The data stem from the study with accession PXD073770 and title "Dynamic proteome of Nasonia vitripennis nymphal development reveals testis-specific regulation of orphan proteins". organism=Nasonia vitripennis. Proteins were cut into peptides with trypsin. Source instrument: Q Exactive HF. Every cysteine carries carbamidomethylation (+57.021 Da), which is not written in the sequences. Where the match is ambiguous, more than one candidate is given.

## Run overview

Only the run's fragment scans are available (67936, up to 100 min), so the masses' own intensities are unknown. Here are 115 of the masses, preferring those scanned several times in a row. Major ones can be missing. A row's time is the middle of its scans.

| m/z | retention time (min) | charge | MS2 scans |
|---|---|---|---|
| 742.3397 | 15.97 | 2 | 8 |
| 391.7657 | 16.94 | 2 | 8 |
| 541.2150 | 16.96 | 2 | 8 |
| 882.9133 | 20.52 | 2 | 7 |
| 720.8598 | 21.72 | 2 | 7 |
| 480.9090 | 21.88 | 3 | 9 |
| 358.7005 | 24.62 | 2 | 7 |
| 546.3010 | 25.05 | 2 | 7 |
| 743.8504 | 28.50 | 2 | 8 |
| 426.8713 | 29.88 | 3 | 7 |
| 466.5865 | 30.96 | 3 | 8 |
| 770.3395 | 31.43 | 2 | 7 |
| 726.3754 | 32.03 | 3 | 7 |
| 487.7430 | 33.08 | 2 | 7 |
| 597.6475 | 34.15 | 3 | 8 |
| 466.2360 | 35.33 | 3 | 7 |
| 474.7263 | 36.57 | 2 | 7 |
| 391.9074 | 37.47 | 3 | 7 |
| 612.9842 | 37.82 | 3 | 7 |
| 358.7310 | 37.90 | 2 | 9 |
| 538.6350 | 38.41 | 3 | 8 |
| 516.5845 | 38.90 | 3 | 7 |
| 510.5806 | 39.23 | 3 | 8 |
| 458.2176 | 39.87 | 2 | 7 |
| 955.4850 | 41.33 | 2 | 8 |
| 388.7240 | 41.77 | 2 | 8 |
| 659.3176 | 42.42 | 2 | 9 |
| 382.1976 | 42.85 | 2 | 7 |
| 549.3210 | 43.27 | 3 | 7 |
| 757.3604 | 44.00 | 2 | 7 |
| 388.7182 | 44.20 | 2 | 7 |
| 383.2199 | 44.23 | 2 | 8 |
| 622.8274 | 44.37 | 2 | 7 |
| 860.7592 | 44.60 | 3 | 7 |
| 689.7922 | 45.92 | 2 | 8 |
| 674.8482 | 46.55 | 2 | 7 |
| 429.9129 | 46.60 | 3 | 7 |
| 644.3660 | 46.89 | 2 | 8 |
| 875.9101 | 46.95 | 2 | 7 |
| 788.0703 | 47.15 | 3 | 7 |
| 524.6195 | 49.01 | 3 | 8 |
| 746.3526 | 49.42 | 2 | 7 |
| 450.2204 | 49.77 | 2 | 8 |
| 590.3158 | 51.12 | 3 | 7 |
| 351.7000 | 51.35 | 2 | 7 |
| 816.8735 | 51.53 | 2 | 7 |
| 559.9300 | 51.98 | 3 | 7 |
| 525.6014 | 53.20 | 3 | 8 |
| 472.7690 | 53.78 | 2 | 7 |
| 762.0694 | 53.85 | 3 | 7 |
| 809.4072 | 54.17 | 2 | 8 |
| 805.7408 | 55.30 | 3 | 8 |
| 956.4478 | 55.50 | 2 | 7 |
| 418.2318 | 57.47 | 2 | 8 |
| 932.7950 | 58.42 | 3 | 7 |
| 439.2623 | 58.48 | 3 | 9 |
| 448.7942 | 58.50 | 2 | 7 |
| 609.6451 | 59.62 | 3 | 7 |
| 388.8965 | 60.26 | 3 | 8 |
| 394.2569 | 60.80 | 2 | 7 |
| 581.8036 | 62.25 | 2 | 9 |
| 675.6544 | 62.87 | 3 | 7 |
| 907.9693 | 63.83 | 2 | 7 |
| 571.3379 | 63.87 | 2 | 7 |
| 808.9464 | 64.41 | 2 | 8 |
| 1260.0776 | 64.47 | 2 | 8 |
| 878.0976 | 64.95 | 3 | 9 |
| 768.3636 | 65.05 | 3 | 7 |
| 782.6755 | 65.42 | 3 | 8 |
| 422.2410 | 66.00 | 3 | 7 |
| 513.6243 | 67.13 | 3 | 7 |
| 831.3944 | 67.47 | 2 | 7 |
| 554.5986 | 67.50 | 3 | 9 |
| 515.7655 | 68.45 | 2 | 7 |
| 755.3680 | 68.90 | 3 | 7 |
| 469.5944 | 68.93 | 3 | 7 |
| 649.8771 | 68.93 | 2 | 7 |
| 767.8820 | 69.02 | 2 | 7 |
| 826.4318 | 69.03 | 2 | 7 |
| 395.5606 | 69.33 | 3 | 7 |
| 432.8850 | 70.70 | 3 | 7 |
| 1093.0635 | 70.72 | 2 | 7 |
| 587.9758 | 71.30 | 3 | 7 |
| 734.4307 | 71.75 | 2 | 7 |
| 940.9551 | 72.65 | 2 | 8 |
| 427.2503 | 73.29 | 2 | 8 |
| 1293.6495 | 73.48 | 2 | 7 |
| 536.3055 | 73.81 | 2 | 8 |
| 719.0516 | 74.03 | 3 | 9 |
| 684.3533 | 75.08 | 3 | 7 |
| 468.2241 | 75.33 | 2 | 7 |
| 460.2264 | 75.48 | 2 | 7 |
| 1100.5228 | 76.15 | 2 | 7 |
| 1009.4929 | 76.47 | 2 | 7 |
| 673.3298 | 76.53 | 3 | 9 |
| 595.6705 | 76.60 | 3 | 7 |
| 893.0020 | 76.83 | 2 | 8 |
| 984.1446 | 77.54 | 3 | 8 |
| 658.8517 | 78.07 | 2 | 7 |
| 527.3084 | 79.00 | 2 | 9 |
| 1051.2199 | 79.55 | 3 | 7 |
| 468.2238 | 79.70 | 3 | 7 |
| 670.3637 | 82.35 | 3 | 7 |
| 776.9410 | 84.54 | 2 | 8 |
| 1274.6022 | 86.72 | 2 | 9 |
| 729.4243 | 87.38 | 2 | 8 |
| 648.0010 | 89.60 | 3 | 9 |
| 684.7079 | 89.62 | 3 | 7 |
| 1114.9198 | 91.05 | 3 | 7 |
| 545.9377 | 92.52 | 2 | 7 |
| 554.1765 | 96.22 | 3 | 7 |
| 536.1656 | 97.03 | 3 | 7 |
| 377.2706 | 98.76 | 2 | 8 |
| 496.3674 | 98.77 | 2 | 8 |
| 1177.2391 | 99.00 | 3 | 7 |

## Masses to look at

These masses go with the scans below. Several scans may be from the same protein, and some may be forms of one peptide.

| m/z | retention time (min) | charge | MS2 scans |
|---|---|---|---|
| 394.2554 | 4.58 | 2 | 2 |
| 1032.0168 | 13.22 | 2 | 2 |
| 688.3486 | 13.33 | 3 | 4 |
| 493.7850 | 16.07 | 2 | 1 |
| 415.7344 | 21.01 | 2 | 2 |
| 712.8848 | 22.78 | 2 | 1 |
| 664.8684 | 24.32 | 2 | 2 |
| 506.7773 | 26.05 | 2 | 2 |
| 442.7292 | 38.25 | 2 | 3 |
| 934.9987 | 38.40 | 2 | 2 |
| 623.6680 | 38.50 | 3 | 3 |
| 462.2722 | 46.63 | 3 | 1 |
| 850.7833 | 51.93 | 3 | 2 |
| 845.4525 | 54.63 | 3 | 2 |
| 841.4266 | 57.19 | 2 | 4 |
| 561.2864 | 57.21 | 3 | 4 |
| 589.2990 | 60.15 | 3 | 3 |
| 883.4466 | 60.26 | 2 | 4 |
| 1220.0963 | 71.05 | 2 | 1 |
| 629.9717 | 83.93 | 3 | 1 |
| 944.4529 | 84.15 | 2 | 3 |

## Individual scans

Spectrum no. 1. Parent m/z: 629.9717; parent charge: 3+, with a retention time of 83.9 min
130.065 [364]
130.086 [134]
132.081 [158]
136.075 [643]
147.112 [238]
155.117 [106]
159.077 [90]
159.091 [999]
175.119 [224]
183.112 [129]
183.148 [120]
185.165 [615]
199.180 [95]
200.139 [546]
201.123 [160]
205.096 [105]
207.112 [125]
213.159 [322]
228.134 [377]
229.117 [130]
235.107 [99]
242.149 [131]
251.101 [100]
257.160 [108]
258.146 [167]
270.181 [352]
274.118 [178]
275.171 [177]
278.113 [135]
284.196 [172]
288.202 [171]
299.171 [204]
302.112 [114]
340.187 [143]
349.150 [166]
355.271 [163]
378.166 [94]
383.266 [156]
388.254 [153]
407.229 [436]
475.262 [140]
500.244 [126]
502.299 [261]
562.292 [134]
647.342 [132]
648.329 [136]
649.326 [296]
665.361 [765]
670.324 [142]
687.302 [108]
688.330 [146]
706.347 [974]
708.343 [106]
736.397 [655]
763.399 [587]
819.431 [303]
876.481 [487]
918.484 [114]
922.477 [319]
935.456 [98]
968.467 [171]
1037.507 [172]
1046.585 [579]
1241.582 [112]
Matched peaks: 147.11: y1 +K; 275.17: y2 +Q; 388.25: y3 +L; 502.30: y4 +N; 665.36: y5 +Y; 736.40: y6 +A; 922.48: y7 +W; 1037.51: y8 +D; 1241.58: y10 +GF; 228.13: b2 +NL; 299.17: b3 +A; 500.24: b5 +NS; 130.09: y1-NH3; 257.16: y2-H2O; 258.15: y2-NH3; 648.33: y5-NH3; 687.30: b7-NH3; 200.14: a2; 349.15: NSF internal; 136.08: Y immonium; 159.09: W immonium
Peptide call: NLANSFGFDWAYNLQK (0.99)
From: Apolipophorins (100120378, A0A7M7G5E8)

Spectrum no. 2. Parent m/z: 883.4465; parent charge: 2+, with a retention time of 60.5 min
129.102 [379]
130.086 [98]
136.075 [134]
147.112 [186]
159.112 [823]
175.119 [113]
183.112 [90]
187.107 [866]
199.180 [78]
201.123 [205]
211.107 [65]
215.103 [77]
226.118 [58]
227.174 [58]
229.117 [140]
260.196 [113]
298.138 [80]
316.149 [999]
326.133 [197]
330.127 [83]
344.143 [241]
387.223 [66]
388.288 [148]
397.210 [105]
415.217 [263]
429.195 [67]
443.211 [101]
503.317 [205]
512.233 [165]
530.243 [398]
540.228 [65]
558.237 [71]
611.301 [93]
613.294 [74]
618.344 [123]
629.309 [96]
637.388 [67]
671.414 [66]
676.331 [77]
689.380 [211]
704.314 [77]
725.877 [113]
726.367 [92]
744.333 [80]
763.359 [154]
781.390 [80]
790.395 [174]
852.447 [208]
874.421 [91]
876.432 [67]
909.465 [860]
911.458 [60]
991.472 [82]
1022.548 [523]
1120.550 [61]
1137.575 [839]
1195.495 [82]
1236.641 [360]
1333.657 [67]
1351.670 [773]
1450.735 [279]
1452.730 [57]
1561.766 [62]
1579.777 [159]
Matched peaks: 147.11: y1 +K; 260.20: y2 +L; 388.29: y3 +K; 503.32: y4 +D; 618.34: y5 +D; 689.38: y6 +A; 852.45: y7 +Y; 909.47: y8 +G; 1022.55: y9 +L; 1137.58: y10 +D; 1236.64: y11 +V; 1351.67: y12 +D; 676.33: y12++; 1450.74: y13 +V; 725.88: y13++; 1579.78: y14 +E; 790.40: y14++; 187.11: b2 +SV; 316.15: b3 +E; 415.22: b4 +V; 530.24: b5 +D; 629.31: b6 +V; 744.33: b7 +D; 129.10: y1-H2O; 130.09: y1-NH3; 1120.55: y10-NH3; 1333.66: y12-H2O; 1561.77: y14-H2O; 781.39: y14-H2O++; 298.14: b3-H2O; 397.21: b4-H2O; 512.23: b5-H2O; 611.30: b6-H2O; 159.11: a2; 387.22: a4; 201.12: VE-CO internal; 211.11: VE-H2O internal; 215.10: VD internal; 229.12: VE internal; 326.13: EVD-H2O internal; 330.13: DVD internal; 344.14: EVD internal; 429.20: VDVD internal; 443.21: VEVD internal; 136.08: Y immonium
Peptide call: SVEVDVDLGYADDKLK (0.99)
From: Apolipophorins (100120378, A0A7M7G5E8)

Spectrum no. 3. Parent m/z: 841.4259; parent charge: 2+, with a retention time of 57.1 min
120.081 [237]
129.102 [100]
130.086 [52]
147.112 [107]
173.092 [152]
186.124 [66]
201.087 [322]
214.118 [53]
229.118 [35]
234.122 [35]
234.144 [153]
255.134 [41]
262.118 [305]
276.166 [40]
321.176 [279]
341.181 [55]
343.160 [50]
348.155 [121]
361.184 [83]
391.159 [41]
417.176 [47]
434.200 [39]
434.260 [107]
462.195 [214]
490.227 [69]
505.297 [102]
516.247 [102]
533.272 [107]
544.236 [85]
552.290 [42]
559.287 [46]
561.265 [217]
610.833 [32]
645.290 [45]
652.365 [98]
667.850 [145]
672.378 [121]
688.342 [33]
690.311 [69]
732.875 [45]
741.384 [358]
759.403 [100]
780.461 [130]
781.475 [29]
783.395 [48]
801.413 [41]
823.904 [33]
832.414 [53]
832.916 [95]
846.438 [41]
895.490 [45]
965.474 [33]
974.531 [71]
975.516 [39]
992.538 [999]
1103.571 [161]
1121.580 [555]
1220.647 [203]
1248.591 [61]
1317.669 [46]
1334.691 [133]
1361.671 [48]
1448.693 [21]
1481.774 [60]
Matched peaks: 147.11: y1 +K; 234.14: y2 +S; 321.18: y3 +S; 434.26: y4 +L; 505.30: y5 +A; 652.37: y6 +F; 780.46: y7 +K; 895.49: y8 +D; 992.54: y9 +P; 1121.58: y10 +E; 1220.65: y11 +V; 610.83: y11++; 1334.69: y12 +N; 667.85: y12++; 741.38: y13++ +F; 201.09: b2 +AE; 348.16: b3 +F; 462.20: b4 +N; 561.27: b5 +V; 690.31: b6 +E; 1248.59: b11; 1361.67: b12 +L; 1448.69: b13 +S; 129.10: y1-H2O; 130.09: y1-NH3; 974.53: y9-H2O; 975.52: y9-NH3; 1103.57: y10-H2O; 552.29: y10-H2O++; 1317.67: y12-NH3; 732.88: y13-NH3++; 544.24: b5-NH3; 173.09: a2; 434.20: a4; 533.27: a5; 832.41: parent-H2O++; 832.92: parent-NH3++; 186.12: NV-CO internal; 214.12: NV internal; 229.12: VE internal; 234.12: FN-CO internal; 262.12: FN internal; 341.18: PDK internal; 343.16: NVE internal; 361.18: FNV internal; 391.16: EFN internal; 490.23: EFNV internal; 559.29: PDKFA internal; 120.08: F immonium
Peptide call: AEFNVEPDKFALSSK (0.99)
From: Apolipophorins (100120378, A0A7M7G5E8)

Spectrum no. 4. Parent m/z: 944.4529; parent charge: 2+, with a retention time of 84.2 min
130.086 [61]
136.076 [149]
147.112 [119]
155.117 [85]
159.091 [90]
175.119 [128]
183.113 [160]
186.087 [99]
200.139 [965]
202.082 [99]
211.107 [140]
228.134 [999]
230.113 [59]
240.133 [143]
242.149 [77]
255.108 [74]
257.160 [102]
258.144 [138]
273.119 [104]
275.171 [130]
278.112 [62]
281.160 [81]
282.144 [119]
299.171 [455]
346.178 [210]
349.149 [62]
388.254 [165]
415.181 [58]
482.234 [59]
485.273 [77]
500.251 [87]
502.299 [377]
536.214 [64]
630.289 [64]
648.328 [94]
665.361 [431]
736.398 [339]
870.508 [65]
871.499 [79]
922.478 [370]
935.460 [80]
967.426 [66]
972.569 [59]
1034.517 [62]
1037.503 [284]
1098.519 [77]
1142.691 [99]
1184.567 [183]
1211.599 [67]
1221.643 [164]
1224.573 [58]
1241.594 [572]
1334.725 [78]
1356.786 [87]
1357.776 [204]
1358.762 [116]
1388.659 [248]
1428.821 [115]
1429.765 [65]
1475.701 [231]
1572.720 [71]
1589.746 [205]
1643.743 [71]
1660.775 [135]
Same neutral mass as scan 1, at another charge and at about the same time. Recurring here: that scan's y2, y3, y4, y5, y6, y7, y8 and y10.
Matched peaks: 147.11: y1 +K; 275.17: y2 +Q; 388.25: y3 +L; 502.30: y4 +N; 665.36: y5 +Y; 736.40: y6 +A; 922.48: y7 +W; 1037.50: y8 +D; 1184.57: y9 +F; 1241.59: y10 +G; 1388.66: y11 +F; 1475.70: y12 +S; 1589.75: y13 +N; 1660.78: y14 +A; 228.13: b2 +NL; 299.17: b3 +A; 500.25: b5 +NS; 130.09: y1-NH3; 257.16: y2-H2O; 258.14: y2-NH3; 485.27: y4-NH3; 648.33: y5-NH3; 1224.57: y10-NH3; 1572.72: y13-NH3; 1643.74: y14-NH3; 211.11: b2-NH3; 281.16: b3-H2O; 282.14: b3-NH3; 482.23: b5-H2O; 630.29: b6-NH3; 200.14: a2; 186.09: AN internal; 202.08: NS internal; 242.15: LQ internal; 255.11: ANS-H2O internal; 273.12: ANS internal; 278.11: YN internal; 349.15: NSF internal; 536.21: DWAY internal; 136.08: Y immonium; 159.09: W immonium
Peptide call: NLANSFGFDWAYNLQK (0.99)
From: Apolipophorins (100120378, A0A7M7G5E8)

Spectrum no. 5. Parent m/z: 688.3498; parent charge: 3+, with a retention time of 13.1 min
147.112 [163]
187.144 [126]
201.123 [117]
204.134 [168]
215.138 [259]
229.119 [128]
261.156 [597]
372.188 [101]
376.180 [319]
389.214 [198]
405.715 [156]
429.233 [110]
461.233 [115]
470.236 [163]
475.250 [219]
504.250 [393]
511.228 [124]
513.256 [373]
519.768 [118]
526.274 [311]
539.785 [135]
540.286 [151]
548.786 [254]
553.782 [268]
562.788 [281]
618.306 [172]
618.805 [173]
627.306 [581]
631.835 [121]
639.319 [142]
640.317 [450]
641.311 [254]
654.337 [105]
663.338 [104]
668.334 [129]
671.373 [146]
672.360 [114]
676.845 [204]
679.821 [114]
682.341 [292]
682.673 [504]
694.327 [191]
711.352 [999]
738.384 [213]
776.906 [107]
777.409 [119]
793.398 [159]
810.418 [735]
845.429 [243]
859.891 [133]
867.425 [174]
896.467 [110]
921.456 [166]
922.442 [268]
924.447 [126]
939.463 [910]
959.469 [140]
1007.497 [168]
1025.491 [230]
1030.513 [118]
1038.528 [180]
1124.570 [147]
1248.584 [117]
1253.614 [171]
Matched peaks: 147.11: y1 +K; 204.13: y2 +G; 261.16: y3 +G; 389.21: y4 +Q; 526.27: y5 +H; 640.32: y6 +N; 711.35: y7 +A; 810.42: y8 +V; 405.72: y8++; 939.46: y9 +E; 470.24: y9++; 1038.53: y10 +V; 519.77: y10++; 663.34: y13++ +EGT; 776.91: y15++ +KV; 845.43: y16++ +H; 511.23: b5; 639.32: b6 +K; 738.38: b7 +V; 867.43: b8 +E; 924.45: b9 +G; 1025.49: b10 +T; 513.26: b10++; 1124.57: b11 +V; 562.79: b11++; 1253.61: b12 +E; 627.31: b12++; 676.85: b13++ +V; 372.19: y4-NH3; 694.33: y7-NH3; 793.40: y8-NH3; 921.46: y9-H2O; 922.44: y9-NH3; 461.23: y9-H2O++; 1007.50: b10-H2O; 504.25: b10-H2O++; 553.78: b11-H2O++; 618.31: b12-H2O++; 618.81: b12-NH3++; 668.33: b13-NH3++; 682.34: parent-H2O+++; 682.67: parent-NH3+++; 201.12: TV internal; 229.12: VE internal; 429.23: TVEV internal; 777.41: y15++ isotope
Peptide call: SGQTHKVEGTVEVANHQGGK (0.99)
From: Apolipophorins (100120378, A0A7M7G5E8)

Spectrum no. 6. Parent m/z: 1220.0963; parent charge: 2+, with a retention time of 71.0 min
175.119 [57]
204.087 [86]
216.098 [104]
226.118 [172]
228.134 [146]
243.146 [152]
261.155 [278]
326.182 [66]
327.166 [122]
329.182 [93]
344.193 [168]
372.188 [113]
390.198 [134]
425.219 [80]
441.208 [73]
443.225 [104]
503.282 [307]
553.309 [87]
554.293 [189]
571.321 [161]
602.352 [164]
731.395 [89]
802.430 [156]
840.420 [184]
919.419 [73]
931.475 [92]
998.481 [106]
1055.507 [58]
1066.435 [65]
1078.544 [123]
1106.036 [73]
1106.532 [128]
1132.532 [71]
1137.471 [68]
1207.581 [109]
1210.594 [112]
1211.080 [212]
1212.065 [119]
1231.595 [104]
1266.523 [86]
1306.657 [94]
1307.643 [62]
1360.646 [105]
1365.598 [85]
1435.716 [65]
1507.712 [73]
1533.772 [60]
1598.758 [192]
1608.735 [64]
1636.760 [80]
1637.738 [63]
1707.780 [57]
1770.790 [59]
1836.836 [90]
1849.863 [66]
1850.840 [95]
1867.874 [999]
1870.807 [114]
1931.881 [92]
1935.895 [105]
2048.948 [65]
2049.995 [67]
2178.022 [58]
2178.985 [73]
Matched peaks: 261.16: y2 +NK; 390.20: y3 +E; 503.28: y4 +L; 602.35: y5 +V; 731.40: y6 +E; 802.43: y7 +A; 931.48: y8 +E; 1078.54: y9 +F; 1207.58: y10 +E; 1306.66: y11 +V; 1598.76: y13 +YE; 1770.79: y15 +GD; 1867.87: y16 +P; 998.48: y17++ +K; 1055.51: y18++ +N; 1106.04: y19++ +T; 228.13: b2 +IN; 329.18: b3 +T; 443.23: b4 +N; 571.32: b5 +K; 840.42: b8 +PGD; 1132.53: b10 +YE; 1231.60: b11 +V; 1360.65: b12 +E; 1507.71: b13 +F; 1636.76: b14 +E; 1707.78: b15 +A; 1836.84: b16 +E; 1935.90: b17 +V; 2178.02: b19 +LE; 243.15: y2-H2O; 372.19: y3-H2O; 1849.86: y16-H2O; 1850.84: y16-NH3; 425.22: b4-H2O; 553.31: b5-H2O; 554.29: b5-NH3; 1210.59: parent-H2O++; 1211.08: parent-NH3++; 216.10: NT internal; 326.18: TNK-H2O internal; 344.19: TNK internal; 1106.53: y19++ isotope
Peptide call: INTNKPGDYEVEFEAEVLENK with an M+1 precursor (0.99)
From: Apolipophorins (100120378, A0A7M7G5E8)

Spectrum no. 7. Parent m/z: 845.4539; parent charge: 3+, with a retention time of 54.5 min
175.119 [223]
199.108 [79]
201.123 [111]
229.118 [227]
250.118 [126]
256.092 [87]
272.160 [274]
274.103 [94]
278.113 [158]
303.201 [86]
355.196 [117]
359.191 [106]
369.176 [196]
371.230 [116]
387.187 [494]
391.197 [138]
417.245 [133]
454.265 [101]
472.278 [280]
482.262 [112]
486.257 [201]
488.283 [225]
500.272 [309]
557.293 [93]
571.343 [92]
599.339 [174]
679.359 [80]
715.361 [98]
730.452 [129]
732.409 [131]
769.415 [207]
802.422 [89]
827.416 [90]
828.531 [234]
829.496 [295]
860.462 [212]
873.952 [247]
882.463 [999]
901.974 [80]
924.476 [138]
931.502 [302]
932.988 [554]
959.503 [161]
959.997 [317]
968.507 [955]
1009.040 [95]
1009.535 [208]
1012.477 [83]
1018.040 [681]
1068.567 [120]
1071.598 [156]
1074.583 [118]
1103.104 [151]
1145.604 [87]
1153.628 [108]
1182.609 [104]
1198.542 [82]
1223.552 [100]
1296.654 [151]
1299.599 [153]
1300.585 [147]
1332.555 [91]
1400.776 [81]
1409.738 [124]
Matched peaks: 303.20: y3 +GVK; 417.25: y4 +N; 488.28: y5 +A; 732.41: y7 +MI; 860.46: y8 +Q; 931.50: y9 +A; 1068.57: y10 +H; 1182.61: y11 +N; 1296.65: y12 +N; 1409.74: y13 +L; 769.42: y14++ +K; 882.46: y16++ +PE; 932.99: y17++ +T; 968.51: y18++ +A; 1018.04: y19++ +V; 1074.58: y20++ +L; 1103.10: y21++ +G; 1153.63: y22++ +T; 229.12: b2 +LD; 387.19: b4 +TG; 500.27: b5 +L; 599.34: b6 +V; 802.42: b15++; 901.97: b17++ +AQ; 873.95: y16-NH3++; 924.48: y17-NH3++; 959.50: y18-H2O++; 960.00: y18-NH3++; 1009.04: y19-H2O++; 1009.54: y19-NH3++; 369.18: b4-H2O; 482.26: b5-H2O; 201.12: a2; 359.19: a4; 472.28: a5; 571.34: a6; 199.11: TP internal; 256.09: DTG-H2O internal; 272.16: TGL internal; 274.10: DTG internal; 355.20: PEK internal; 371.23: EKL internal
Peptide call: LDTGLVATPEKLNNHAQMIANGVK (0.99)
From: Apolipophorins (100120378, A0A7M7G5E8)

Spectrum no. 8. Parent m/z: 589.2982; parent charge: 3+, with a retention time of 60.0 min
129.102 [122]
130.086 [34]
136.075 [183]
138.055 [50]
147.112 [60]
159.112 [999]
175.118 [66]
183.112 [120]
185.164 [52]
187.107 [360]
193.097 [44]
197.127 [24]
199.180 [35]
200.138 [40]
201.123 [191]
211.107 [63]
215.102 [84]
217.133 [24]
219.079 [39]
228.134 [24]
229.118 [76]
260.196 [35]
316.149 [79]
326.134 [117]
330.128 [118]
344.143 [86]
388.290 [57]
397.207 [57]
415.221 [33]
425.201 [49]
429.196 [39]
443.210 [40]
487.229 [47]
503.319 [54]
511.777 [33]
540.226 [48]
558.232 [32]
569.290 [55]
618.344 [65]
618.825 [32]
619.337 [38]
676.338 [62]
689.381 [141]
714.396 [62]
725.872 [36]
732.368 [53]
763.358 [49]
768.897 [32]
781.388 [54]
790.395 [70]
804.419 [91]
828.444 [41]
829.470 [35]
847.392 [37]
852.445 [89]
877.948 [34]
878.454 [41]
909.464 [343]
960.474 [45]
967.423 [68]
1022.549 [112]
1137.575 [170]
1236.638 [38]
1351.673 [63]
The same neutral mass as scan 2, in a different charge state. Recurring here: scan 2's y8, y9, y10, y11, y12, y12++, y13++ and y14++.
Matched peaks: 147.11: y1 +K; 260.20: y2 +L; 388.29: y3 +K; 503.32: y4 +D; 618.34: y5 +D; 689.38: y6 +A; 852.45: y7 +Y; 909.46: y8 +G; 1022.55: y9 +L; 511.78: y9++; 1137.58: y10 +D; 569.29: y10++; 1236.64: y11 +V; 618.83: y11++; 1351.67: y12 +D; 676.34: y12++; 725.87: y13++ +V; 790.40: y14++ +E; 187.11: b2 +SV; 316.15: b3 +E; 415.22: b4 +V; 129.10: y1-H2O; 130.09: y1-NH3; 781.39: y14-H2O++; 397.21: b4-H2O; 159.11: a2; 201.12: VE-CO internal; 211.11: VE-H2O internal; 215.10: VD internal; 229.12: VE internal; 326.13: EVD-H2O internal; 330.13: DVD internal; 344.14: EVD internal; 429.20: VDVD internal; 443.21: VEVD internal; 136.08: Y immonium
Peptide call: SVEVDVDLGYADDKLK (0.99)
From: Apolipophorins (100120378, A0A7M7G5E8)

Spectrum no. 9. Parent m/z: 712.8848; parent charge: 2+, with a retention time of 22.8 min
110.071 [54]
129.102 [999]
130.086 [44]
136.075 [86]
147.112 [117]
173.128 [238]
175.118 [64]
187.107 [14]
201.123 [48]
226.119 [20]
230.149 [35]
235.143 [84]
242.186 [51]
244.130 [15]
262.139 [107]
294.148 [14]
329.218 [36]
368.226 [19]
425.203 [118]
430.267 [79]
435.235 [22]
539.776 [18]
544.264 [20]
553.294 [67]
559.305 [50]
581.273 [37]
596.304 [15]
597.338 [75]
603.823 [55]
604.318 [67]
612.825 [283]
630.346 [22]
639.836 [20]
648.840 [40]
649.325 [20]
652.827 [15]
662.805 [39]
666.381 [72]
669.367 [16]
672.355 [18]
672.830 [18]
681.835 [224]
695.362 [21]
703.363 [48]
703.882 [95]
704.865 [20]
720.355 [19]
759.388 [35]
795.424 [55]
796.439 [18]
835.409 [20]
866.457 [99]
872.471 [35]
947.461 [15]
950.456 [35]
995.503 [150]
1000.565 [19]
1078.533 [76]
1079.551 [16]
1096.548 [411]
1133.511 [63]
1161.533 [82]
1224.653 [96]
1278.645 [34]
Matched peaks: 147.11: y1 +K; 262.14: y2 +D; 425.20: y3 +Y; 553.29: y4 +K; 666.38: y5 +L; 795.42: y6 +E; 866.46: y7 +A; 995.50: y8 +E; 1096.55: y9 +T; 1224.65: y10 +K; 612.83: y10++; 669.37: y11++ +L; 201.12: b2 +SL; 329.22: b3 +K; 430.27: b4 +T; 559.31: b5 +E; 630.35: b6 +A; 759.39: b7 +E; 872.47: b8 +L; 1000.57: b9 +K; 1278.65: b11 +YD; 639.84: b11++; 129.10: y1-H2O; 130.09: y1-NH3; 244.13: y2-H2O; 1078.53: y9-H2O; 539.78: y9-H2O++; 603.82: y10-H2O++; 604.32: y10-NH3++; 173.13: a2; 703.88: parent-H2O++; 230.15: KT internal; 242.19: LK internal; 136.08: Y immonium
Peptide call: SLKTEAELKYDK (0.99)
From: Apolipophorins (100120378, A0A7M7G5E8)

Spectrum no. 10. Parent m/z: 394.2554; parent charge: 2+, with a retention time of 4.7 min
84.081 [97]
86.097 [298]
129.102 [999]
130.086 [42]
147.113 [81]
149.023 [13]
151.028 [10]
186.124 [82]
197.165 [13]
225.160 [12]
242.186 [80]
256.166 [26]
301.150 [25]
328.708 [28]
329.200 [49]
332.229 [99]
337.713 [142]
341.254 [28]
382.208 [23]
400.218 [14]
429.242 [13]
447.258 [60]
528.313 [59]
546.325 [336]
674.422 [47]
Matched peaks: 147.11: y1 +K; 332.23: y3 +GK; 447.26: y4 +D; 546.33: y5 +V; 674.42: y6 +K; 337.71: y6++; 242.19: b2 +IK; 341.25: b3 +V; 129.10: y1-H2O; 130.09: y1-NH3; 429.24: y4-H2O; 528.31: y5-H2O; 328.71: y6-H2O++; 329.20: y6-NH3++; 225.16: b2-NH3; 186.12: GK internal; 301.15: DGK internal; 400.22: KVDG internal; 84.08: K-NH3 immonium; 86.10: L/I immonium
Peptide call: IKVDGKK (0.99)
From: Apolipophorins (100120378, A0A7M7G5E8)

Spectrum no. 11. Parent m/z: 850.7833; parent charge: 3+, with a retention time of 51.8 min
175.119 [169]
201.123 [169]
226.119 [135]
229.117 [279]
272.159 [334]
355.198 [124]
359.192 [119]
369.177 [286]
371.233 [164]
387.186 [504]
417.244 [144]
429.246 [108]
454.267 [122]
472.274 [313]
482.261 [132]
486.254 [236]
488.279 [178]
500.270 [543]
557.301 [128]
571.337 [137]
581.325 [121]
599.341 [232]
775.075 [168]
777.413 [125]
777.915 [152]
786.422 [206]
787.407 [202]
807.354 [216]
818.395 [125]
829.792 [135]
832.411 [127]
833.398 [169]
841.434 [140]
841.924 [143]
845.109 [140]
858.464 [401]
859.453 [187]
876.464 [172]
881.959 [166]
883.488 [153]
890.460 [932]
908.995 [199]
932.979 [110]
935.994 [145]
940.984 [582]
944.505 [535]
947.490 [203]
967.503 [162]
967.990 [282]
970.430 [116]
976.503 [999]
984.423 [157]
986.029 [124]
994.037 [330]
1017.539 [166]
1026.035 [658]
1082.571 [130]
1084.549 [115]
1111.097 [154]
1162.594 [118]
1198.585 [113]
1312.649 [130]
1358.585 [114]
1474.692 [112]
Compared with scan 7, the neutral mass is about 15.99 Da heavier. Recurring here: scan 7's b2, b4, b5, b6, y4 and y5. Moved by the same mass: that scan's y8 to 876.46, y9 to 947.49, y10 to 1084.55, y11 to 1198.59, y12 to 1312.65.
Matched peaks: 417.24: y4; 488.28: y5 +A; 876.46: y8 +QM(ox)I; 947.49: y9 +A; 1084.55: y10 +H; 1198.59: y11 +N; 1312.65: y12 +N; 777.41: y14++ +KL; 841.92: y15++ +E; 890.46: y16++ +P; 940.98: y17++ +T; 976.50: y18++ +A; 1026.04: y19++ +V; 1082.57: y20++ +L; 1111.10: y21++ +G; 229.12: b2 +LD; 387.19: b4 +TG; 500.27: b5 +L; 599.34: b6 +V; 858.46: y16-CH4SO++; 881.96: y16-NH3++; 944.51: y18-CH4SO++; 967.50: y18-H2O++; 967.99: y18-NH3++; 994.04: y19-CH4SO++; 1017.54: y19-NH3++; 369.18: b4-H2O; 482.26: b5-H2O; 581.33: b6-H2O; 201.12: a2; 359.19: a4; 472.27: a5; 845.11: parent-NH3+++; 272.16: TGL internal; 355.20: PEK internal; 777.92: y14++ isotope
Peptide call: LDTGLVATPEKLNNHAQM(ox)IANGVK (0.99)
From: Apolipophorins (100120378, A0A7M7G5E8)

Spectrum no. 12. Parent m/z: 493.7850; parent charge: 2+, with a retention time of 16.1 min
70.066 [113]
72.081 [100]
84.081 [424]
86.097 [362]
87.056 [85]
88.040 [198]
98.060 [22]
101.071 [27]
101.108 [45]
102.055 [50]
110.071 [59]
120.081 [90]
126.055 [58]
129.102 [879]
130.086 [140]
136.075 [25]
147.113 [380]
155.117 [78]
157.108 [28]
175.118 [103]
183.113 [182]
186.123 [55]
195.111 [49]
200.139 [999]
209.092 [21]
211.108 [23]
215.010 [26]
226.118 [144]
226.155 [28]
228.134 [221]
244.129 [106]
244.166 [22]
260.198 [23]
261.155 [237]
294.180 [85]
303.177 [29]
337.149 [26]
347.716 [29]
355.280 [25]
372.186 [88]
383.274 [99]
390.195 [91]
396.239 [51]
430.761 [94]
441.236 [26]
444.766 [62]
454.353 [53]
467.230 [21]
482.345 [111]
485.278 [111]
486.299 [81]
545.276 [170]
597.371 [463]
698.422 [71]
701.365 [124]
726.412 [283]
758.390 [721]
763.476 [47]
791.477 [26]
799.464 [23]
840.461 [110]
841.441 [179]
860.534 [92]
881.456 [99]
Matched peaks: 147.11: y1 +K; 261.16: y2 +N; 390.20: y3 +E; 383.27: b3 +RII; 482.35: b4 +V; 597.37: b5 +D; 726.41: b6 +E; 840.46: b7 +N; 129.10: y1-H2O; 130.09: y1-NH3; 244.13: y2-NH3; 372.19: y3-H2O; 355.28: a3; 454.35: a4; 698.42: a6; 72.08: V immonium; 84.08: K-NH3 immonium; 86.10: L/I immonium; 87.06: N immonium; 88.04: D immonium; 101.11: K immonium; 102.06: E immonium
Peptide call: RIIVDENK (0.99)
From: Apolipophorins (100120378, A0A7M7G5E8)

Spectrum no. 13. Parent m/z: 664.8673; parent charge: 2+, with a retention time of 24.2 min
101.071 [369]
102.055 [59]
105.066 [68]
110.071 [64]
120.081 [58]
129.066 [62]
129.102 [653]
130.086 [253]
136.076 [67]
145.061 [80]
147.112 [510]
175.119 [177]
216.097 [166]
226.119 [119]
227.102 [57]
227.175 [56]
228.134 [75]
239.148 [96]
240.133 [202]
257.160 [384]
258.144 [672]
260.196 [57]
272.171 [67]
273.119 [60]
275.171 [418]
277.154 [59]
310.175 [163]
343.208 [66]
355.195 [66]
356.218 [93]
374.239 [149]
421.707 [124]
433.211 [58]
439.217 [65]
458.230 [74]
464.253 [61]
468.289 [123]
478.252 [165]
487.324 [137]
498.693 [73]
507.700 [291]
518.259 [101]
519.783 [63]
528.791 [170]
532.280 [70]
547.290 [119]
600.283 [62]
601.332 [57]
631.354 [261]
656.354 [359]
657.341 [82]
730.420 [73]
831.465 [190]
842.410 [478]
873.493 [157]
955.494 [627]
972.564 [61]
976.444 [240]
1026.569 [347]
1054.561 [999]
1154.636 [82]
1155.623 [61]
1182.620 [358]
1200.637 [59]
Matched peaks: 147.11: y1 +K; 275.17: y2 +Q; 374.24: y3 +V; 487.32: y4 +L; 216.10: b2 +SQ; 600.28: b5 +NNR; 842.41: b7 +LE; 421.71: b7++; 955.49: b8 +L; 478.25: b8++; 1054.56: b9 +V; 1182.62: b10 +Q; 129.10: y1-H2O; 130.09: y1-NH3; 257.16: y2-H2O; 258.14: y2-NH3; 1026.57: a9; 656.35: parent-NH3++; 228.13: VQ internal; 356.22: LEL internal; 101.07: Q immonium; 102.06: E immonium
Peptide call: SQNNRLELVQK (0.98)
From: Apolipophorins (100120378, A0A7M7G5E8)

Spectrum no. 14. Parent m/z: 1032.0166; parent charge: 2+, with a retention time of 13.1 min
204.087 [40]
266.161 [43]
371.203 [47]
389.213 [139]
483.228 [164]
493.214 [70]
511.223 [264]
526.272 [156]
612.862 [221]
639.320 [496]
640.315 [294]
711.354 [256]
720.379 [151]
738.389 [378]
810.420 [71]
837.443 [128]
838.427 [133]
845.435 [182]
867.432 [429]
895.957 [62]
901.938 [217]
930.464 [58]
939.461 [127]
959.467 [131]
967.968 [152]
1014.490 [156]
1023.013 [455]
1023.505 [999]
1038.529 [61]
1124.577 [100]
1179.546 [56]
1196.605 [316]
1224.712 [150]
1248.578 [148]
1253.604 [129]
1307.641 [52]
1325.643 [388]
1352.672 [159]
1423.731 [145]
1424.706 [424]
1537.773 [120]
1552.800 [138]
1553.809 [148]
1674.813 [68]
Same neutral mass as scan 5, in a different charge state and at about the same time. The peaks in common include scan 5's y4, y5, y6, y7, y8, y9, y10 and y16++.
Matched peaks: 389.21: y4; 526.27: y5 +H; 640.32: y6 +N; 711.35: y7 +A; 810.42: y8 +V; 939.46: y9 +E; 1038.53: y10 +V; 1196.61: y12 +GT; 1325.64: y13 +E; 1424.71: y14 +V; 1552.80: y15 +K; 845.44: y16++ +H; 895.96: y17++ +T; 511.22: b5; 639.32: b6 +K; 738.39: b7 +V; 867.43: b8 +E; 1124.58: b11 +GTV; 1253.60: b12 +E; 1352.67: b13 +V; 1423.73: b14 +A; 1537.77: b15 +N; 1674.81: b16 +H; 901.94: b17++ +Q; 930.46: b18++ +G; 371.20: y4-H2O; 1307.64: y13-H2O; 493.21: b5-H2O; 720.38: b7-H2O; 483.23: a5; 1023.01: parent-H2O++; 1023.51: parent-NH3++; 266.16: HK internal; 1553.81: y15 isotope
Peptide call: SGQTHKVEGTVEVANHQGGK (0.99)
From: Apolipophorins (100120378, A0A7M7G5E8)

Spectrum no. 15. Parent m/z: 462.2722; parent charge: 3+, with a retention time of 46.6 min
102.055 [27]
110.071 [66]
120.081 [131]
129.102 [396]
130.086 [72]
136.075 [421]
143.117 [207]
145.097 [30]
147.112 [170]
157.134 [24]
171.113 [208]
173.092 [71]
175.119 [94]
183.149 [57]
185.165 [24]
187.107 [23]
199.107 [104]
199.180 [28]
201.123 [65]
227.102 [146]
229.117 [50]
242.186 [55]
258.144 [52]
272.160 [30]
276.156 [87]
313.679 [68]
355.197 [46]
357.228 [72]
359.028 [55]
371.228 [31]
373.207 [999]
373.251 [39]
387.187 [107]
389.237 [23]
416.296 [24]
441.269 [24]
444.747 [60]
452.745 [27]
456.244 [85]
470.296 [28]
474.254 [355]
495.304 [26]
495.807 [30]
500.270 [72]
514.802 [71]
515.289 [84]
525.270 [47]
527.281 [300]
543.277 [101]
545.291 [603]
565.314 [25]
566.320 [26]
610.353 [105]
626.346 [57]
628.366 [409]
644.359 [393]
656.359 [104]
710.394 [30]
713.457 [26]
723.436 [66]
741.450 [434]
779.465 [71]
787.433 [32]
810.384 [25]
Matched peaks: 147.11: y1 +K; 276.16: y2 +E; 373.21: y3 +P; 187.11: y3++; 474.25: y4 +T; 545.29: y5 +A; 644.36: y6 +V; 242.19: b2 +IK; 470.30: b4 +LD; 628.37: b6 +TG; 741.45: b7 +L; 371.23: b7++; 129.10: y1-H2O; 130.09: y1-NH3; 258.14: y2-H2O; 355.20: y3-H2O; 456.24: y4-H2O; 229.12: y4-NH3++; 527.28: y5-H2O; 626.35: y6-H2O; 313.68: y6-H2O++; 610.35: b6-H2O; 723.44: b7-H2O; 713.46: a7; 143.12: GL-CO internal; 145.10: AT-CO internal; 171.11: GL internal; 173.09: AT internal; 199.11: TP internal; 227.10: PE internal; 272.16: TGL internal; 387.19: LDTG internal; 102.06: E immonium
Peptide call: IKLDTGLVATPEK (0.99)
From: Apolipophorins (100120378, A0A7M7G5E8)

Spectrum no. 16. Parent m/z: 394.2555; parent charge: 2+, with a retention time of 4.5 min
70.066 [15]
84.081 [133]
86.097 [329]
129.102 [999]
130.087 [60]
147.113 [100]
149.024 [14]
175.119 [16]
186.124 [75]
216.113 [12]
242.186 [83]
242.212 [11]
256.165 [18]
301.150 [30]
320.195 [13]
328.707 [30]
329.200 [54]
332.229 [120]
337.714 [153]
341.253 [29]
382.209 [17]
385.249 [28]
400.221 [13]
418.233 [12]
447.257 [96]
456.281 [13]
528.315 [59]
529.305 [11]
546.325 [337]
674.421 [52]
Same precursor as scan 10 and at about the same time. The peaks in common include that scan's b2, b3, y1, y3, y4, y5, y6 and y6++.
Matched peaks: 147.11: y1 +K; 332.23: y3 +GK; 447.26: y4 +D; 546.33: y5 +V; 674.42: y6 +K; 337.71: y6++; 242.19: b2 +IK; 341.25: b3 +V; 456.28: b4 +D; 129.10: y1-H2O; 130.09: y1-NH3; 528.32: y5-H2O; 328.71: y6-H2O++; 329.20: y6-NH3++; 385.25: parent-H2O++; 186.12: GK internal; 301.15: DGK internal; 400.22: KVDG internal; 84.08: K-NH3 immonium; 86.10: L/I immonium
Peptide call: IKVDGKK (0.98)
From: Apolipophorins (100120378, A0A7M7G5E8)

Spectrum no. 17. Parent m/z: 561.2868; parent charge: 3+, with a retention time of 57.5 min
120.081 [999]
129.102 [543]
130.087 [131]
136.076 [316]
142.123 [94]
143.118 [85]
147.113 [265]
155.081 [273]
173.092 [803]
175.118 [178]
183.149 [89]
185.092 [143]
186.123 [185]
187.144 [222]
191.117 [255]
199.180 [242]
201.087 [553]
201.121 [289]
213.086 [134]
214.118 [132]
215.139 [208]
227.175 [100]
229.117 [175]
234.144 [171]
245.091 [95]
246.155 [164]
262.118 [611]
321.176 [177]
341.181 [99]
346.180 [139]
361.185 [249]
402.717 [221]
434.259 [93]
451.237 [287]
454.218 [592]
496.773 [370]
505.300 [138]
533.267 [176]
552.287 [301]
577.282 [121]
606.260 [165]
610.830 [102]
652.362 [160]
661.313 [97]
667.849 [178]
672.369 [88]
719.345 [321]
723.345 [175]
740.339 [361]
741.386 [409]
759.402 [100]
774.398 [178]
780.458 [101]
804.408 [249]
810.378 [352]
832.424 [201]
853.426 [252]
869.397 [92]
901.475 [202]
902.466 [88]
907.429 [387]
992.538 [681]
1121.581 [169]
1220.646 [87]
The same neutral mass as scan 3, in a different charge state and at about the same time. Recurring here: scan 3's y6, y7, y9, y10, y11, y11++, y12++ and y13++.
Matched peaks: 147.11: y1 +K; 234.14: y2 +S; 321.18: y3 +S; 434.26: y4 +L; 505.30: y5 +A; 652.36: y6 +F; 780.46: y7 +K; 992.54: y9 +PD; 496.77: y9++; 1121.58: y10 +E; 1220.65: y11 +V; 610.83: y11++; 667.85: y12++ +N; 741.39: y13++ +F; 201.09: b2 +AE; 129.10: y1-H2O; 130.09: y1-NH3; 552.29: y10-H2O++; 173.09: a2; 341.18: PDK internal; 361.19: FNV internal; 672.37: PDKFAL internal; 120.08: F immonium
Peptide call: AEFNVEPDKFALSSK (0.99)
From: Apolipophorins (100120378, A0A7M7G5E8)

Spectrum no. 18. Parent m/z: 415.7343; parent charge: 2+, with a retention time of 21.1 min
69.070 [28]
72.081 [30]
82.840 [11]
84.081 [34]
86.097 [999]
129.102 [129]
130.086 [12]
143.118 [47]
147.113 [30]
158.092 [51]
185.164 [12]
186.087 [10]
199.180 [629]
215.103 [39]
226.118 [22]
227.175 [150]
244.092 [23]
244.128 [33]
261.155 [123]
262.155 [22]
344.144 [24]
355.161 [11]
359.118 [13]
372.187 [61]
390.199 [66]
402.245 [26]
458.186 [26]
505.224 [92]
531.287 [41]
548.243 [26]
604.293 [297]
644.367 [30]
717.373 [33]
Against scan 12, this peptide measures about 156.10 Da lighter. Shared peaks include that scan's y1, y2 and y3. Shifted by that mass: that scan's b3 to 227.18 (b2 here).
Matched peaks: 147.11: y1 +K; 261.16: y2 +N; 390.20: y3 +E; 505.22: y4 +D; 604.29: y5 +V; 717.37: y6 +I; 227.18: b2 +II; 129.10: y1-H2O; 130.09: y1-NH3; 244.13: y2-NH3; 372.19: y3-H2O; 199.18: a2; 215.10: VD internal; 244.09: EN internal; 344.14: VDE internal; 359.12: DEN internal; 458.19: VDEN internal; 72.08: V immonium; 84.08: K-NH3 immonium; 86.10: L/I immonium
Peptide call: IIVDENK (0.99)
From: Apolipophorins (100120378, A0A7M7G5E8)

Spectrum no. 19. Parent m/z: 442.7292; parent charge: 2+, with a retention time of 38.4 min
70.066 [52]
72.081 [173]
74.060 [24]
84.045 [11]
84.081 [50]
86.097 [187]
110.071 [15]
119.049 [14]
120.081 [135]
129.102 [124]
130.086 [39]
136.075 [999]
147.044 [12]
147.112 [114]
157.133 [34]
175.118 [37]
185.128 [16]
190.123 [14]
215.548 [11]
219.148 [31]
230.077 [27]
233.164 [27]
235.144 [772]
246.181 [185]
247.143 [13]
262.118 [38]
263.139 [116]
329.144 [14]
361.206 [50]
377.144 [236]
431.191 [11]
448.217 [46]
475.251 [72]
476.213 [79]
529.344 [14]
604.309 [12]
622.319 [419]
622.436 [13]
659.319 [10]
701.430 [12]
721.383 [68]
Matched peaks: 147.11: y1 +K; 246.18: y2 +V; 361.21: y3 +D; 475.25: y4 +N; 622.32: y5 +F; 721.38: y6 +V; 263.14: b2 +YV; 129.10: y1-H2O; 130.09: y1-NH3; 604.31: y5-H2O; 235.14: a2; 219.15: VF-CO internal; 230.08: ND internal; 247.14: VF internal; 262.12: FN internal; 329.14: NDV internal; 377.14: FND internal; 476.21: VFND internal; 72.08: V immonium; 84.08: K-NH3 immonium; 120.08: F immonium; 136.08: Y immonium
Peptide call: YVFNDVK (0.99)
From: Apolipophorins (100120378, A0A7M7G5E8)

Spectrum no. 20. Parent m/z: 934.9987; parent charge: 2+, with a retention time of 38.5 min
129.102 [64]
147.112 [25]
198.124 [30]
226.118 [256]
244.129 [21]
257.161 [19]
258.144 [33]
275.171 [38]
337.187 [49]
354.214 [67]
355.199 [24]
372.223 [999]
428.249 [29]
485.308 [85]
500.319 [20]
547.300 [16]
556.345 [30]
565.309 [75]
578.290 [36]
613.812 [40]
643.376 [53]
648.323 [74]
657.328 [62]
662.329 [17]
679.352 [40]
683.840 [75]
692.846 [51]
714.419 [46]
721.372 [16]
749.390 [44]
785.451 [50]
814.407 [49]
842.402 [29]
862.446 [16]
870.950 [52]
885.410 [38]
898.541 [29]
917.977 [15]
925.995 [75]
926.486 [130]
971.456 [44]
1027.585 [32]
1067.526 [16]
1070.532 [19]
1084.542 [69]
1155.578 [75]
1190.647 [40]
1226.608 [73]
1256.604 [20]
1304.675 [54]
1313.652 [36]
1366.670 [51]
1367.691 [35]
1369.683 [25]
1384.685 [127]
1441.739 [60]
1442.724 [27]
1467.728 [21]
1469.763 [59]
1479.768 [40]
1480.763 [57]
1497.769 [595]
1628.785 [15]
Matched peaks: 147.11: y1 +K; 275.17: y2 +Q; 372.22: y3 +P; 485.31: y4 +L; 556.35: y5 +A; 643.38: y6 +S; 714.42: y7 +A; 785.45: y8 +A; 898.54: y9 +L; 1027.59: y10 +E; 1190.65: y11 +Y; 1304.68: y12 +N; 1441.74: y13 +H; 721.37: y13++; 814.41: y15++ +GE; 870.95: y16++ +L; 428.25: b4; 565.31: b5 +H; 679.35: b6 +N; 971.46: b8 +YE; 1084.54: b9 +L; 1155.58: b10 +A; 578.29: b10++; 1226.61: b11 +A; 613.81: b11++; 1313.65: b12 +S; 657.33: b12++; 1384.69: b13 +A; 692.85: b13++; 1497.77: b14 +L; 749.39: b14++; 129.10: y1-H2O; 257.16: y2-H2O; 258.14: y2-NH3; 354.21: y3-H2O; 355.20: y3-NH3; 547.30: b5-H2O; 662.33: b6-NH3; 1067.53: b9-NH3; 648.32: b12-H2O++; 1366.67: b13-H2O; 683.84: b13-H2O++; 1479.77: b14-H2O; 926.00: parent-H2O++; 926.49: parent-NH3++; 198.12: PQ-CO internal; 226.12: PQ internal; 1480.76: b14-H2O isotope
Peptide call: KLGEHNYELAASALPQK (0.99)
From: Apolipophorins (100120378, A0A7M7G5E8)

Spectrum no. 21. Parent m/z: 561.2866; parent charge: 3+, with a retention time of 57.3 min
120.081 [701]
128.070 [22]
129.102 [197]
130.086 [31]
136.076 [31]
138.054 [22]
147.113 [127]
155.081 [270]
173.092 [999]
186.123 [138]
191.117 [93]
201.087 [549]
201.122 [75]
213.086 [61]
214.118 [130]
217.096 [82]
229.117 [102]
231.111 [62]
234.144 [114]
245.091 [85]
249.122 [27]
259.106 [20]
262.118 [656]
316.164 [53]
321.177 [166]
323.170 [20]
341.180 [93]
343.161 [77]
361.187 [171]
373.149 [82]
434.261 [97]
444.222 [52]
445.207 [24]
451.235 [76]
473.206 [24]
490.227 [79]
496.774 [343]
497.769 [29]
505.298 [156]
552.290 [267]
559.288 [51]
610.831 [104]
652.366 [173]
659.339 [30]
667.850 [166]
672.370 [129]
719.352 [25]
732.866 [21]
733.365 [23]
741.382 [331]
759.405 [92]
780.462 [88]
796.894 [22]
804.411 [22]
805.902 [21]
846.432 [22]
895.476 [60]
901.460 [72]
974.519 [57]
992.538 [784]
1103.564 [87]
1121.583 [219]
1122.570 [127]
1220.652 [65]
Same precursor as scan 17 and at about the same time. Recurring here: scan 17's y7, y9, y9++, y10, y11, y11++, y12++ and y13++.
Matched peaks: 147.11: y1 +K; 234.14: y2 +S; 321.18: y3 +S; 434.26: y4 +L; 505.30: y5 +A; 652.37: y6 +F; 780.46: y7 +K; 992.54: y9 +PD; 496.77: y9++; 1121.58: y10 +E; 1220.65: y11 +V; 610.83: y11++; 667.85: y12++ +N; 741.38: y13++ +F; 805.90: y14++ +E; 201.09: b2 +AE; 129.10: y1-H2O; 130.09: y1-NH3; 1103.56: y10-H2O; 552.29: y10-H2O++; 659.34: y12-NH3++; 732.87: y13-NH3++; 796.89: y14-H2O++; 173.09: a2; 186.12: NV-CO internal; 201.12: LS internal; 213.09: PD internal; 214.12: NV internal; 229.12: VE internal; 262.12: FN internal; 341.18: PDK internal; 343.16: NVE internal; 361.19: FNV internal; 490.23: EFNV internal; 559.29: PDKFA internal; 672.37: PDKFAL internal; 120.08: F immonium; 733.37: y13-NH3++ isotope
Peptide call: AEFNVEPDKFALSSK (0.99)
From: Apolipophorins (100120378, A0A7M7G5E8)

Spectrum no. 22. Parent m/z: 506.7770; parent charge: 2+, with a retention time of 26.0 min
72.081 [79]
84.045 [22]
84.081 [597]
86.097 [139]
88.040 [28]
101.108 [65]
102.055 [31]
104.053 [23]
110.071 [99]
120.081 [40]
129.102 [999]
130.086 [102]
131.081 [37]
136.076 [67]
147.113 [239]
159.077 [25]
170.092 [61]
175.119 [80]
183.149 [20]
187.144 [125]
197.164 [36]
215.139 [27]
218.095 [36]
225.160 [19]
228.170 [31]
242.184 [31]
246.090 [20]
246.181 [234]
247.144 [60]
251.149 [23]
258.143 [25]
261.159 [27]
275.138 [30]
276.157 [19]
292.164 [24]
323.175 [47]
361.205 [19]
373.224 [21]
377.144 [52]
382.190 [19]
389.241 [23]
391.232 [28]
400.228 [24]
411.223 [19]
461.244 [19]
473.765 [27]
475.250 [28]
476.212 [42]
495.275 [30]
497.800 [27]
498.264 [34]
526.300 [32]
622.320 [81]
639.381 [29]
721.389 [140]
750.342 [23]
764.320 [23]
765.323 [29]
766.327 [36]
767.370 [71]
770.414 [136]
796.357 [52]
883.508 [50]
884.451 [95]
Relative to scan 19, the neutral mass is about 128.10 Da heavier. Recurring here: scan 19's y1, y2, y3, y4, y5 and y6. Moved by the same mass: scan 19's b2 to 391.23 (b3 here).
Matched peaks: 147.11: y1 +K; 246.18: y2 +V; 361.21: y3 +D; 475.25: y4 +N; 622.32: y5 +F; 721.39: y6 +V; 884.45: y7 +Y; 292.16: b2 +KY; 391.23: b3 +V; 767.37: b6 +FND; 129.10: y1-H2O; 130.09: y1-NH3; 228.17: y2-H2O; 275.14: b2-NH3; 373.22: b3-H2O; 750.34: b6-NH3; 101.11: a1; 498.26: parent-NH3++; 377.14: FND internal; 476.21: VFND internal; 72.08: V immonium; 84.08: K-NH3 immonium; 88.04: D immonium; 120.08: F immonium; 136.08: Y immonium
Peptide call: KYVFNDVK (0.99)
From: Apolipophorins (100120378, A0A7M7G5E8)

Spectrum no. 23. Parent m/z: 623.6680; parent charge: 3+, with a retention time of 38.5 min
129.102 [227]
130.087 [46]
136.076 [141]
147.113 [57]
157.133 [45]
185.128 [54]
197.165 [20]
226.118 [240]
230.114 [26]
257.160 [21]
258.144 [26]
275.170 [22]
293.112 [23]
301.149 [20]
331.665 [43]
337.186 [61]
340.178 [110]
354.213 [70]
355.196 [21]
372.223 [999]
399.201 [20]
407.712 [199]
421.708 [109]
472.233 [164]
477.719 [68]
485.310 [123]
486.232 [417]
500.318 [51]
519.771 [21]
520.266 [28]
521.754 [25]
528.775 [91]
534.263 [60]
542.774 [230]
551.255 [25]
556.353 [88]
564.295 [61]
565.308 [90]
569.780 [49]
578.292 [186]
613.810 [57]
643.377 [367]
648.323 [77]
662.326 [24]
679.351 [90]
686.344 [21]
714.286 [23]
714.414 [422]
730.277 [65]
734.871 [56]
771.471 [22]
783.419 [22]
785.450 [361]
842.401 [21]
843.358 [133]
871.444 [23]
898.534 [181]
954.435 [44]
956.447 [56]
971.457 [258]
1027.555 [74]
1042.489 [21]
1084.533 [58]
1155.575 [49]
Same neutral mass as scan 20, in a different charge state and at about the same time. Shared peaks include scan 20's y1, y2, y3, y4, y6, y7, y8 and y9.
Matched peaks: 147.11: y1 +K; 275.17: y2 +Q; 372.22: y3 +P; 485.31: y4 +L; 643.38: y6 +SA; 714.41: y7 +A; 785.45: y8 +A; 898.53: y9 +L; 565.31: b5; 679.35: b6 +N; 340.18: b6++; 421.71: b7++ +Y; 971.46: b8 +E; 486.23: b8++; 1084.53: b9 +L; 542.77: b9++; 1155.58: b10 +A; 578.29: b10++; 613.81: b11++ +A; 129.10: y1-H2O; 130.09: y1-NH3; 257.16: y2-H2O; 258.14: y2-NH3; 354.21: y3-H2O; 355.20: y3-NH3; 662.33: b6-NH3; 331.67: b6-NH3++; 954.44: b8-NH3; 477.72: b8-NH3++; 534.26: b9-NH3++; 569.78: b10-NH3++; 648.32: b12-H2O++; 157.13: LA-CO internal; 185.13: LA internal; 226.12: PQ internal; 230.11: AAS internal; 293.11: YE internal; 301.15: AASA internal; 136.08: Y immonium
Peptide call: KLGEHNYELAASALPQK (0.99)
From: Apolipophorins (100120378, A0A7M7G5E8)

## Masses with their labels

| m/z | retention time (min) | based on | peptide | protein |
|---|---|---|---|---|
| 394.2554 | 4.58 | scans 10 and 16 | IKVDGKK | Apolipophorins (A0A7M7G5E8) |
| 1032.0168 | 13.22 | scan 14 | SGQTHKVEGTVEVANHQGGK | Apolipophorins (A0A7M7G5E8) |
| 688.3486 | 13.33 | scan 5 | SGQTHKVEGTVEVANHQGGK | Apolipophorins (A0A7M7G5E8) |
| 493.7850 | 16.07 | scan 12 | RIIVDENK | Apolipophorins (A0A7M7G5E8) |
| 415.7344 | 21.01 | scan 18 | IIVDENK | Apolipophorins (A0A7M7G5E8) |
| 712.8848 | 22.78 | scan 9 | SLKTEAELKYDK | Apolipophorins (A0A7M7G5E8) |
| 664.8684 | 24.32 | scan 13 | SQNNRLELVQK | Apolipophorins (A0A7M7G5E8) |
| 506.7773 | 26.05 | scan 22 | KYVFNDVK | Apolipophorins (A0A7M7G5E8) |
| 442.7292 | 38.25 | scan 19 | YVFNDVK | Apolipophorins (A0A7M7G5E8) |
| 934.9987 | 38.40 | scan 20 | KLGEHNYELAASALPQK | Apolipophorins (A0A7M7G5E8) |
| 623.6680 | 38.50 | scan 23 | KLGEHNYELAASALPQK | Apolipophorins (A0A7M7G5E8) |
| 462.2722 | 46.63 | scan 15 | IKLDTGLVATPEK | Apolipophorins (A0A7M7G5E8) |
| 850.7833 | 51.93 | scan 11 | LDTGLVATPEKLNNHAQM(ox)IANGVK | Apolipophorins (A0A7M7G5E8) |
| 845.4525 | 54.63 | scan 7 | LDTGLVATPEKLNNHAQMIANGVK | Apolipophorins (A0A7M7G5E8) |
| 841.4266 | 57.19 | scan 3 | AEFNVEPDKFALSSK | Apolipophorins (A0A7M7G5E8) |
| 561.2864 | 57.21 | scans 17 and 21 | AEFNVEPDKFALSSK | Apolipophorins (A0A7M7G5E8) |
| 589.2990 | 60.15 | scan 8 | SVEVDVDLGYADDKLK | Apolipophorins (A0A7M7G5E8) |
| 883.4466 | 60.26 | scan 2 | SVEVDVDLGYADDKLK | Apolipophorins (A0A7M7G5E8) |
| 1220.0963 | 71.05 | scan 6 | INTNKPGDYEVEFEAEVLENK with an M+1 precursor | Apolipophorins (A0A7M7G5E8) |
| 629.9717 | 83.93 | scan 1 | NLANSFGFDWAYNLQK | Apolipophorins (A0A7M7G5E8) |
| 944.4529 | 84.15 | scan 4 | NLANSFGFDWAYNLQK | Apolipophorins (A0A7M7G5E8) |

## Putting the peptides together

- Scans 1, 2, 3, 4, 5, 6, 7, 8, 9, 10, 11, 12, 13, 14, 15, 16, 17, 18, 19, 20, 21, 22 and 23: 15 peptides of Apolipophorins (100120378, A0A7M7G5E8). These scans cover residues 1118-1145, 1166-1220, 1237-1262, 1284-1295, 1306-1326, 1333-1340 and 1385-1410 of its 3385 residues.